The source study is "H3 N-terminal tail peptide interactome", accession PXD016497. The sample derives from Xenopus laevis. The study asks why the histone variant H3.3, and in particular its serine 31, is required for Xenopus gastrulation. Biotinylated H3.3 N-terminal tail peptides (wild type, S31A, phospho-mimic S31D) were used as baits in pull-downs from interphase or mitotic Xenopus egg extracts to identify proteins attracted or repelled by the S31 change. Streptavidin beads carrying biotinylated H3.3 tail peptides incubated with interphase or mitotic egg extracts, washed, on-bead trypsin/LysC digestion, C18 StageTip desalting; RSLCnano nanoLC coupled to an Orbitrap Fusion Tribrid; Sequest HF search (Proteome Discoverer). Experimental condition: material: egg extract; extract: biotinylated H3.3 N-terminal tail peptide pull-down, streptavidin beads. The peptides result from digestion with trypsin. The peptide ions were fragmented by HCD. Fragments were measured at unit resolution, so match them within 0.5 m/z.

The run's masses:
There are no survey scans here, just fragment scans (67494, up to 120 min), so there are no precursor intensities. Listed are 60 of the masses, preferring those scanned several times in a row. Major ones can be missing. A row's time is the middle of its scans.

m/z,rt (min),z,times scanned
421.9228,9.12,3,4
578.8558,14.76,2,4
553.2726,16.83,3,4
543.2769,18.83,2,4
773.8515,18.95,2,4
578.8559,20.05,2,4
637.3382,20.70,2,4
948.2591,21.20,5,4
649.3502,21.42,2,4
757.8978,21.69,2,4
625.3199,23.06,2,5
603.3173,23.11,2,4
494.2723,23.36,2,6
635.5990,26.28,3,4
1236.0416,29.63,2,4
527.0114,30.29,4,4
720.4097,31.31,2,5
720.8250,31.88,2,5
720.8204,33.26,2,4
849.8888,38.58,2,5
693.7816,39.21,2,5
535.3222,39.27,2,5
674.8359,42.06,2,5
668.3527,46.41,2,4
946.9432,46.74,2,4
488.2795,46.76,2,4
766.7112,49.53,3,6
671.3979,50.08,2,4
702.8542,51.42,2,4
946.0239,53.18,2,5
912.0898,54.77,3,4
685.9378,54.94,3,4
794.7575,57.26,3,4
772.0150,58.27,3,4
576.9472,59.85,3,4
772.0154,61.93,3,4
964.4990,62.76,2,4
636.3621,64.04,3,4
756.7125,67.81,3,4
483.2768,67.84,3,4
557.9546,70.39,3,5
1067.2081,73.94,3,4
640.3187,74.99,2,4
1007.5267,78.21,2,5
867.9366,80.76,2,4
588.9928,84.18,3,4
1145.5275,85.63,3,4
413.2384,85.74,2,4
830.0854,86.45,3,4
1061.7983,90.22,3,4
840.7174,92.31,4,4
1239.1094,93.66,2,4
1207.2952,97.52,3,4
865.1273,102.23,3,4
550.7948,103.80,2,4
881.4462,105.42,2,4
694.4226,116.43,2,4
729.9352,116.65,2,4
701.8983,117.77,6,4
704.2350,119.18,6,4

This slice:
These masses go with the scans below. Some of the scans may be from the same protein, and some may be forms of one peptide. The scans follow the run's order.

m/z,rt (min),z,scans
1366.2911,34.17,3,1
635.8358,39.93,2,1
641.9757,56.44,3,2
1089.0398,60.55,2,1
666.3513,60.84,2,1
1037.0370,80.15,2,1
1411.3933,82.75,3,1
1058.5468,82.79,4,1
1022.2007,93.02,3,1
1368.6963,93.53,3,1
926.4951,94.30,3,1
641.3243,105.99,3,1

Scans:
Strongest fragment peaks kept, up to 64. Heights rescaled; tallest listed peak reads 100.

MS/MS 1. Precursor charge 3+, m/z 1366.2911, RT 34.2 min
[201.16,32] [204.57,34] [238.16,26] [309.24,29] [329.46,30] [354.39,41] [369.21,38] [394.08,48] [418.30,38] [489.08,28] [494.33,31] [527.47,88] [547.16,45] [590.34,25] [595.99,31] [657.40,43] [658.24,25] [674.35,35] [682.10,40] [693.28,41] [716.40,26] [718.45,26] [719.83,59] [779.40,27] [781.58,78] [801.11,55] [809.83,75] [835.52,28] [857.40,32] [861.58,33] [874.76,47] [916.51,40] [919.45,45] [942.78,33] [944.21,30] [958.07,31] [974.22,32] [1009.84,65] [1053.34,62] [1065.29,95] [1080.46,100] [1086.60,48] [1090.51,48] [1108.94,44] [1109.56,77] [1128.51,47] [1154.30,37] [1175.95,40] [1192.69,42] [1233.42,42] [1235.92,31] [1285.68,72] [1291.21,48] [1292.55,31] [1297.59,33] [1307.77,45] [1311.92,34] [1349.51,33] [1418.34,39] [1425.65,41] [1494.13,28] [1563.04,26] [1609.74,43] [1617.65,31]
Matches:
1. VEPPKEEQSNEQNGPVDGNTNSQGPPGTEPNPDPAAAEAK [low]
Source protein: a variant or close relative of Heat shock 70 kDa protein 4 (hspa4.L, A0A1L8GXI4), if the peptide is right
Assigned peaks: 418.30 [y4]; 489.08 [y5]; 657.40 [y7]; 329.46 [y7^2]; 1080.46 [y11]; 1175.95 [b22^2]; 309.24 [b3-17]; 201.16 [a2]

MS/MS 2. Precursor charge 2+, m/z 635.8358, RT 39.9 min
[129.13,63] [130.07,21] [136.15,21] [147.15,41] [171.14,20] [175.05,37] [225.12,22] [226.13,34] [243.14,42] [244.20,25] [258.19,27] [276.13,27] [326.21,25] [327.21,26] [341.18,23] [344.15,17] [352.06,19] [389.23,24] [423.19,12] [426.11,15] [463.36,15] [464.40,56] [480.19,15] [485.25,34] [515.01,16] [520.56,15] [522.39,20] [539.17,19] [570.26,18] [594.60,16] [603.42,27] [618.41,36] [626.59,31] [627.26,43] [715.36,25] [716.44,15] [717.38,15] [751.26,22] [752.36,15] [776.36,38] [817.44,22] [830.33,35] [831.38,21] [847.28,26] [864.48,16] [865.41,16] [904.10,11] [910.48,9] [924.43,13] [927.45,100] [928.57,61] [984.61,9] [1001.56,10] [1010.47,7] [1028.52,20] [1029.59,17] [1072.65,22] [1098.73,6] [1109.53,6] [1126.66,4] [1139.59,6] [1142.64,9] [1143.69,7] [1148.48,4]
Matches:
1. QNTPDVNILEK [very high]
Source protein: Leucine zipper transcription factor-like protein 1 (XELAEV_18031302mg, A0A974HFM3)
Assigned peaks: 147.15 [y1]; 276.13 [y2]; 389.23 [y3]; 715.36 [y6]; 830.33 [y7]; 927.45 [y8]; 464.40 [y8^2]; 1028.52 [y9]; 515.01 [y9^2]; 1142.64 [y10]; 243.14 [b2]; 344.15 [b3]; 129.13 [y1-18]; 258.19 [y2-18]; 910.48 [y8-17]; 1010.47 [y9-18]; 225.12 [b2-18]; 226.13 [b2-17]; 326.21 [b3-18]; 327.21 [b3-17]; 423.19 [b4-18]; 539.17 [b5-17]; 751.26 [b7-18]; 864.48 [b8-18]; 626.59 [parent-18^2]; 831.38 [y7 iso1]; 928.57 [y8 iso1]; 1143.69 [y10 iso1]

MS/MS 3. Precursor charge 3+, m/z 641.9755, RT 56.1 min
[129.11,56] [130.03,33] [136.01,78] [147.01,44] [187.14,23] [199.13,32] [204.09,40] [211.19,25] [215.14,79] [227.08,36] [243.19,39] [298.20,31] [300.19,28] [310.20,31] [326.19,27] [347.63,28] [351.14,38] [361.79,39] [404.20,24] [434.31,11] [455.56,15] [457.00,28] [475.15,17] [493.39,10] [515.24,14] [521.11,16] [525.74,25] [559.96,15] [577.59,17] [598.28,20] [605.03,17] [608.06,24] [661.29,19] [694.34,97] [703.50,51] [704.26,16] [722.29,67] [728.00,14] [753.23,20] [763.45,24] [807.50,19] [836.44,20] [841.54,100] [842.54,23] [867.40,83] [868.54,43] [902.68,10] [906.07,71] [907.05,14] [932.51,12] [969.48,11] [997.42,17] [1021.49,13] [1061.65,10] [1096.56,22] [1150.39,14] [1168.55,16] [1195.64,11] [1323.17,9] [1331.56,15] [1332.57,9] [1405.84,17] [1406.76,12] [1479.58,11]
Matches: no peptide assigned

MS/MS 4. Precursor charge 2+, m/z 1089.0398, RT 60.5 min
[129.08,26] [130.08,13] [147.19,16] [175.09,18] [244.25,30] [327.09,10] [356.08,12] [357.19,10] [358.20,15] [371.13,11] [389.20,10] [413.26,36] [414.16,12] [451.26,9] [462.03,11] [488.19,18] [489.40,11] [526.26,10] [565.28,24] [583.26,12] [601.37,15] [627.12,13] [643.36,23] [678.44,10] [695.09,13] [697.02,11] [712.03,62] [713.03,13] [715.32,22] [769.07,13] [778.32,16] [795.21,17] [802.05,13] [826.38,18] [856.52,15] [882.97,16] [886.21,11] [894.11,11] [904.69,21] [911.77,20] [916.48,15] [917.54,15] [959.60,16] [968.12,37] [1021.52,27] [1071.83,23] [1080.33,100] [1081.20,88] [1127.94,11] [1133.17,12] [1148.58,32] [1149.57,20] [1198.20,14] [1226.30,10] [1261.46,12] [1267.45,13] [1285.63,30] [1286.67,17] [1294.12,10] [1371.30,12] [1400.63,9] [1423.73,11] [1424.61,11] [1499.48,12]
Matches:
1. [Acetyl]-AELGLNDHHQNEVINYIR [very high]
Source protein: Leucine zipper transcription factor-like protein 1 (XELAEV_18031302mg, A0A974HFM3)
Assigned peaks: 175.09 [y1]; 451.26 [y3]; 565.28 [y4]; 678.44 [y5]; 1148.58 [y9]; 1285.63 [y10]; 643.36 [y10^2]; 712.03 [y11^2]; 826.38 [y13^2]; 882.97 [y14^2]; 968.12 [y16^2]; 356.08 [b3]; 413.26 [b4]; 526.26 [b5]; 1400.63 [b12]; 1080.33 [parent-18^2]; 414.16 [b4 iso1]; 1149.57 [y9 iso1]; 1286.67 [y10 iso1]

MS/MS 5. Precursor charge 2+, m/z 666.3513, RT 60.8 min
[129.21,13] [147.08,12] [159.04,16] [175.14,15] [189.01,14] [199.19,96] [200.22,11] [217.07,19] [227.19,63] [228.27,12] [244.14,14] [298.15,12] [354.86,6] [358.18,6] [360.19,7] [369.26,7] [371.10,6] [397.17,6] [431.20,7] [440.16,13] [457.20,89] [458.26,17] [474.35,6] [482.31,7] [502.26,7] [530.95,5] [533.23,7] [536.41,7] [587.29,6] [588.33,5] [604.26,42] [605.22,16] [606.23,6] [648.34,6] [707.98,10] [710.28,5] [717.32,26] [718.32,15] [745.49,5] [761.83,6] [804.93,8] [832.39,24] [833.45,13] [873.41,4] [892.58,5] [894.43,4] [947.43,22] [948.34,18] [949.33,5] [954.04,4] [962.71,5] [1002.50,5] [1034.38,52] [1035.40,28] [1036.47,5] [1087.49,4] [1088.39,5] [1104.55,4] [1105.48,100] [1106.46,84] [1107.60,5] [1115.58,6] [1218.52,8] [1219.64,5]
Matches:
1. LLASDDLFPQGR [very high]
Source protein: TRAF-type zinc finger domain-containing protein 1 (trafd1.L, A0A1L8I1A6)
Assigned peaks: 175.14 [y1]; 360.19 [y3]; 457.20 [y4]; 604.26 [y5]; 717.32 [y6]; 832.39 [y7]; 947.43 [y8]; 474.35 [y8^2]; 1034.38 [y9]; 1105.48 [y10]; 1218.52 [y11]; 227.19 [b2]; 298.15 [b3]; 440.16 [y4-17]; 1087.49 [y10-18]; 1088.39 [y10-17]; 482.31 [b5-18]; 710.28 [b7-18]; 199.19 [a2]; 458.26 [y4 iso1]; 605.22 [y5 iso1]; 718.32 [y6 iso1]; 833.45 [y7 iso1]; 1035.40 [y9 iso1]; 1106.46 [y10 iso1]; 1219.64 [y11 iso1]

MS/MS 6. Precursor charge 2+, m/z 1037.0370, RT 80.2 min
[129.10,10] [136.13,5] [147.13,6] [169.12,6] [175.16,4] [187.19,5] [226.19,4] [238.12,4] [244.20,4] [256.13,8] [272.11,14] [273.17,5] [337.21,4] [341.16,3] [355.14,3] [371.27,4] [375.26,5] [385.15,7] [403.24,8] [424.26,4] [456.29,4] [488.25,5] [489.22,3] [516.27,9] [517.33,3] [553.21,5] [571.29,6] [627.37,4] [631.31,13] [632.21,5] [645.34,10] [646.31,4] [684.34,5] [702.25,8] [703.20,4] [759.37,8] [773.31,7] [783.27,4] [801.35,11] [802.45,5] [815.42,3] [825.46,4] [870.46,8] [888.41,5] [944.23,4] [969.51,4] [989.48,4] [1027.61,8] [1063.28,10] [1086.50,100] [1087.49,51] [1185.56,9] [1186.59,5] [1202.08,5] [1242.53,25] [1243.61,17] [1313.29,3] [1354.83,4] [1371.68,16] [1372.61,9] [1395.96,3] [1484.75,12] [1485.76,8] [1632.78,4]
Matches:
1. SVPASFLEGVPTEQPYVPR [very high]
Source protein: TRAF-type zinc finger domain-containing protein 1 (trafd1.L, A0A1L8I1A6)
Assigned peaks: 175.16 [y1]; 272.11 [y2]; 371.27 [y3]; 631.31 [y5]; 759.37 [y6]; 989.48 [y8]; 1086.50 [y9]; 1242.53 [y11]; 1371.68 [y12]; 1484.75 [y13]; 187.19 [b2]; 355.14 [b4]; 702.25 [b7]; 516.27 [y4-18]; 169.12 [b2-18]; 337.21 [b4-18]; 424.26 [b5-18]; 571.29 [b6-18]; 684.34 [b7-18]; 969.51 [b10-18]; 256.13 [a3]; 870.46 [b9-18 or y7-18]; 1185.56 [y10 or b12]; 136.13 [Y immonium]; 517.33 [y4-18 iso1]; 632.21 [y5 iso1]; 703.20 [b7 iso1]; 1087.49 [y9 iso1]; 1243.61 [y11 iso1]; 1372.61 [y12 iso1]; 1485.76 [y13 iso1]

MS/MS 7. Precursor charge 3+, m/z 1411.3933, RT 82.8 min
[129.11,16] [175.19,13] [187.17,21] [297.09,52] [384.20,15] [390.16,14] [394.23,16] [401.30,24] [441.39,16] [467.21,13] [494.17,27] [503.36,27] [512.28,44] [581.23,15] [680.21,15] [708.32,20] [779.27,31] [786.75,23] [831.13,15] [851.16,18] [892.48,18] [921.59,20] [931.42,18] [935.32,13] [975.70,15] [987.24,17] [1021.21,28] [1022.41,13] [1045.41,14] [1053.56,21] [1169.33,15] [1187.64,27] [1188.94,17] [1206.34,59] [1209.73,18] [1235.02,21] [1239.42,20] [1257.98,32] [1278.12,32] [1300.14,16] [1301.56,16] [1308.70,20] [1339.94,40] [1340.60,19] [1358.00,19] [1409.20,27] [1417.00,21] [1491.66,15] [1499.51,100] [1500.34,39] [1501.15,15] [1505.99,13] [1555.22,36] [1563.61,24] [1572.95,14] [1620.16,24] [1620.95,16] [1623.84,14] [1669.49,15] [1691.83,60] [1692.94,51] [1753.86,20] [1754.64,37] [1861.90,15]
Matches:
1. TIPAQSQPAVLQPSVDSTPQAAAMAAQTGLLQQQEELERK via the M+1 peak [moderate]
Source protein: Secretory carrier-associated membrane protein (scamp2.L, Q68EW8), if the peptide is right
Assigned peaks: 931.42 [y7]; 1187.64 [y9]; 786.75 [y13^2]; 921.59 [y16^2]; 987.24 [y17^2]; 1206.34 [y22^2]; 1300.14 [y24^2]; 1358.00 [y25^2]; 1499.51 [y28^2]; 1563.61 [y29^2]; 1620.16 [y30^2]; 1669.49 [y31^2]; 1339.94 [y38^3]; 129.11 [y1-18]; 494.17 [b5-17]; 581.23 [b6-17]; 708.32 [b7-18]; 1257.98 [b26-18^2]; 187.17 [a2]; 1691.83 [a17]; 1753.86 [y33^2 or y15-17]

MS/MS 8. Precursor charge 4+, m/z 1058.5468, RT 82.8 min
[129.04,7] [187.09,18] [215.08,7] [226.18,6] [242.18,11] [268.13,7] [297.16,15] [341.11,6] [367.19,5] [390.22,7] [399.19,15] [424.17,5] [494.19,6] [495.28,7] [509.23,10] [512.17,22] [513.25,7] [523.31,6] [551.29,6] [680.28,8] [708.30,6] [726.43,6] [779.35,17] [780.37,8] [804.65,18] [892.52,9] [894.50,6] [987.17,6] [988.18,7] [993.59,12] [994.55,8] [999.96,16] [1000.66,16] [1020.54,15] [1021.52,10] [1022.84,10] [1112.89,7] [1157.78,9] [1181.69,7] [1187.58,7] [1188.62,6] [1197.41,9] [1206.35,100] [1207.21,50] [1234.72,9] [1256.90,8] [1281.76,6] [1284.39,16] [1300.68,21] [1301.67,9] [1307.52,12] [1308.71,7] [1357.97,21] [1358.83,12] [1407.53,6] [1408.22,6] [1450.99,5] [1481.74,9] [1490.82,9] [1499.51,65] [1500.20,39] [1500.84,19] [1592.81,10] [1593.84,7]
Matches:
1. TIPAQSQPAVLQPSVDSTPQAAAMAAQTGLLQQQEELERK [high]
Source protein: Secretory carrier-associated membrane protein (scamp2.L, Q68EW8)
Assigned peaks: 1187.58 [y9]; 1300.68 [y10]; 987.17 [y17^2]; 1022.84 [y18^2]; 1157.78 [y21^2]; 1206.35 [y22^2]; 804.65 [y22^3]; 1256.90 [y23^2]; 1357.97 [y25^2]; 1407.53 [y26^2]; 1450.99 [y27^2]; 1499.51 [y28^2]; 999.96 [y28^3]; 1307.52 [y37^3]; 215.08 [b2]; 726.43 [b7]; 894.50 [b9]; 993.59 [b10]; 1234.72 [b12]; 129.04 [y1-18]; 494.19 [b5-17]; 708.30 [b7-18]; 1500.84 [b15-17]; 187.09 [a2]; 994.55 [b10 iso1]; 1301.67 [y10 iso1]

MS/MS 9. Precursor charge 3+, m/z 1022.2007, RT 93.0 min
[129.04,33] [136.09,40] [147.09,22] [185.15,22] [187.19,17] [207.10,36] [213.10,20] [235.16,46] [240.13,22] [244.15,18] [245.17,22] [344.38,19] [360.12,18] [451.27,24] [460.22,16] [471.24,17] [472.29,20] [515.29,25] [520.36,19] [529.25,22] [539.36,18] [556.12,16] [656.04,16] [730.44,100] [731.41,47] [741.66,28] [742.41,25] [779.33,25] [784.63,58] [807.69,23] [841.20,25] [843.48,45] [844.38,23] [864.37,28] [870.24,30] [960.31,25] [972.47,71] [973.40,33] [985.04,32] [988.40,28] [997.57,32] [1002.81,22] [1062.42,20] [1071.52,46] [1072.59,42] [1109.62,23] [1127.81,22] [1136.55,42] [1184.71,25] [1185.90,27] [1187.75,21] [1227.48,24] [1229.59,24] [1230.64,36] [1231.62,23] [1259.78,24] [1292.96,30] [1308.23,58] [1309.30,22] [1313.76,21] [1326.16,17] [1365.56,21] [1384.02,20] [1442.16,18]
Matches:
1. AYTDPFVQAEKPGLAYEIVELPTGSAGIK [low]
2. AYTDPFVQAEKPGLAYELVELPTGSAGIK [low]
I/L variants: identical fragment masses.
Source protein: Heat shock 70 kDa protein 4 (hspa4.L, A0A1L8GXI4)
Assigned peaks, taking the likeliest candidate: 147.09 [y1]; 730.44 [y8]; 843.48 [y9]; 972.47 [y10]; 1071.52 [y11]; 1184.71 [y12]; 1313.76 [y13]; 1136.55 [y22^2]; 1185.90 [y23^2]; 235.16 [b2]; 451.27 [b4]; 997.57 [b18^2]; 129.04 [y1-18]; 515.29 [y6-17]; 207.10 [a2]; 1365.56 [y26^2 or b26-18^2]; 136.09 [Y immonium]; 731.41 [y8 iso1]; 844.38 [y9 iso1]; 973.40 [y10 iso1]

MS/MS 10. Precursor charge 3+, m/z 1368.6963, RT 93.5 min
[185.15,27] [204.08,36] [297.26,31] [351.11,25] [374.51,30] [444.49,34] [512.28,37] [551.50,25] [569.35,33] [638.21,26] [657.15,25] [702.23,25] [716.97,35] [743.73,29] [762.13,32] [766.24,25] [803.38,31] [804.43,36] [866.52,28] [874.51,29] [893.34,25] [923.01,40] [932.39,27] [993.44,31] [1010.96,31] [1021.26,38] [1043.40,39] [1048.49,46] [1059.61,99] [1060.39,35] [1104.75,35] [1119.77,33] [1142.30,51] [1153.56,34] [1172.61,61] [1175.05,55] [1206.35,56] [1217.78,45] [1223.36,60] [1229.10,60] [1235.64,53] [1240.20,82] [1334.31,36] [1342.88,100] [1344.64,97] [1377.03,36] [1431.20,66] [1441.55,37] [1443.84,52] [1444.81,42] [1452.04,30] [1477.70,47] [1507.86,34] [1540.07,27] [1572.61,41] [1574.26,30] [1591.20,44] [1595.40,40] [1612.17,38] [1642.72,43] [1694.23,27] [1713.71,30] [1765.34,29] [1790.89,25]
Matches:
1. TIPAQSQPAVLQPSVDSTPQAAAMAAQTGLLQQQEELER via the M+1 peak [moderate]
2. TIPAQSQPAVLQ[Deamidated]PSVDSTPQAAAMAAQTGLLQQQEELER [very low]
The extra dalton could be deamidation or an isotope peak.
Source protein: Secretory carrier-associated membrane protein (scamp2.L, Q68EW8)
Assigned peaks, taking the likeliest candidate: 803.38 [y6]; 1059.61 [y8]; 1172.61 [y9]; 1342.88 [y11]; 1443.84 [y12]; 1642.72 [y14]; 1713.71 [y15]; 923.01 [y16^2]; 1142.30 [y21^2]; 993.44 [b10]; 866.52 [a9]; 1444.81 [y12 iso1]

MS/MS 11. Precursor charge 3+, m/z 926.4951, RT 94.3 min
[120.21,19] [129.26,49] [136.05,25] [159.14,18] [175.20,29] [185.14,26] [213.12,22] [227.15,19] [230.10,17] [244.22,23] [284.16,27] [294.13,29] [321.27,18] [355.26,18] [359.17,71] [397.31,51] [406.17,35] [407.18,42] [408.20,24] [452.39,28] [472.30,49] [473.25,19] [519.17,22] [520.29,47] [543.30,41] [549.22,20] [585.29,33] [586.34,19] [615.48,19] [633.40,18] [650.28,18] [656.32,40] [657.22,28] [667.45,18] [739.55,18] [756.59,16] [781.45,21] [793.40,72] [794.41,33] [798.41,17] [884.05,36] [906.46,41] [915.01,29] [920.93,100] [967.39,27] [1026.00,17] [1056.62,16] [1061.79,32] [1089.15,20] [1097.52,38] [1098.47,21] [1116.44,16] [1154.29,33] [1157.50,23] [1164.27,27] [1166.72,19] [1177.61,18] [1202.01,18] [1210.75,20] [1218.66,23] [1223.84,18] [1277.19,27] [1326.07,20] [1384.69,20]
Matches:
1. KPLLNSGAWFDATQNDLLHAILPSR [very high]
Source protein: TRAF-type zinc finger domain-containing protein 1 (trafd1.L, A0A1L8I1A6)
Assigned peaks: 175.20 [y1]; 359.17 [y3]; 472.30 [y4]; 585.29 [y5]; 656.32 [y6]; 793.40 [y7]; 397.31 [y7^2]; 906.46 [y8]; 739.55 [y13^2]; 884.05 [y24^3]; 452.39 [b4]; 227.15 [b4^2]; 781.45 [b8]; 967.39 [b9]; 615.48 [b11^2]; 1061.79 [b19^2]; 284.16 [b5^2 or y5-18^2]; 1097.52 [b20^2 or b10-17]; 159.14 [W immonium]; 473.25 [y4 iso1]; 794.41 [y7 iso1]

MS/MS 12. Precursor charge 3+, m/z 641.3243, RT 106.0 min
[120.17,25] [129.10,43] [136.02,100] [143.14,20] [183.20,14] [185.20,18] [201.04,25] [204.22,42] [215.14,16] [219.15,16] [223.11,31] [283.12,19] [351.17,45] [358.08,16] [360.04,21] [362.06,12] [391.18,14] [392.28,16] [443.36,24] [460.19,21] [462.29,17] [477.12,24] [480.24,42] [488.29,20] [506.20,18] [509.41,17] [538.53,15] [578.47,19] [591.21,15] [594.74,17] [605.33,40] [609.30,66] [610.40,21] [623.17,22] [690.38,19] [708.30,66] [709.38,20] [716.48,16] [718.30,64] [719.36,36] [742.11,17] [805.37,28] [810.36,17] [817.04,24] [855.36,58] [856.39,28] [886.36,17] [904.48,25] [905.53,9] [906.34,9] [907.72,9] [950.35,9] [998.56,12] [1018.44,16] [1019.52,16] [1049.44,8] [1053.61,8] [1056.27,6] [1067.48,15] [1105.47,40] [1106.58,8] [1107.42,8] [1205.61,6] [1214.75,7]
Matches:
1. KFDDVLVSYFVEEFGK [very high]
Source protein: Heat shock 70 kDa protein 4 (hspa4.L, A0A1L8GXI4)
Assigned peaks: 204.22 [y2]; 351.17 [y3]; 480.24 [y4]; 609.30 [y5]; 708.30 [y6]; 855.36 [y7]; 1018.44 [y8]; 1105.47 [y9]; 391.18 [b3]; 506.20 [b4]; 605.33 [b5]; 718.30 [b6]; 904.48 [b8]; 1067.48 [b9]; 1214.75 [b10]; 129.10 [y1-18]; 462.29 [y4-18]; 591.21 [y5-18]; 690.38 [a6 or y6-18]; 120.17 [F immonium]; 136.02 [Y immonium]; 610.40 [y5 iso1]; 709.38 [y6 iso1]; 719.36 [b6 iso1]; 856.39 [y7 iso1]; 905.53 [b8 iso1]; 1106.58 [y9 iso1]

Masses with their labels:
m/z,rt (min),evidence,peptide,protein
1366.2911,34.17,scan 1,VEPPKEEQSNEQNGPVDGNTNSQGPPGTEPNPDPAAAEAK (uncertain),"a variant or close relative of hspa4.L, if the peptide is right"
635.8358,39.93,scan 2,QNTPDVNILEK,Leucine zipper transcription factor-like protein 1 (A0A974HFM3)
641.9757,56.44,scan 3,unknown,-
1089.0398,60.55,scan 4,[Acetyl]-AELGLNDHHQNEVINYIR,Leucine zipper transcription factor-like protein 1 (A0A974HFM3)
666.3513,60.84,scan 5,LLASDDLFPQGR,trafd1.L
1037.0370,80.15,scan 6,SVPASFLEGVPTEQPYVPR,trafd1.L
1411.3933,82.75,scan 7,TIPAQSQPAVLQPSVDSTPQAAAMAAQTGLLQQQEELERK via the M+1 peak (uncertain),"scamp2.L, if the peptide is right"
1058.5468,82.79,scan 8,TIPAQSQPAVLQPSVDSTPQAAAMAAQTGLLQQQEELERK,scamp2.L
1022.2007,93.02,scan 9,AYTDPFVQAEKPGLAYEIVELPTGSAGIK (I or L uncertain),hspa4.L
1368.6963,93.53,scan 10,TIPAQSQPAVLQPSVDSTPQAAAMAAQTGLLQQQEELER via the M+1 peak (uncertain),scamp2.L
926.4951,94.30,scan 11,KPLLNSGAWFDATQNDLLHAILPSR,trafd1.L
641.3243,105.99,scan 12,KFDDVLVSYFVEEFGK,hspa4.L

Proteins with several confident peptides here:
- Scans 2 and 4: 2 peptides of Leucine zipper transcription factor-like protein 1 (XELAEV_18031302mg, A0A974HFM3). These scans cover residues 2-19 and 203-213 of its 299 residues.
- Scans 5, 6 and 11: 3 peptides of TRAF-type zinc finger domain-containing protein 1 (trafd1.L, A0A1L8I1A6). These scans cover residues 142-166, 485-496 and 511-529 of its 606 residues.
- Scans 8 and 10: 2 peptides of Secretory carrier-associated membrane protein (scamp2.L, Q68EW8). These scans cover residues 53-92 of its 327 residues. Scan 7 may belong here too.
- Scans 9 and 12: 2 peptides of Heat shock 70 kDa protein 4 (hspa4.L, A0A1L8GXI4). These scans cover residues 74-102 and 235-250 of its 837 residues. Scan 1 may belong here too.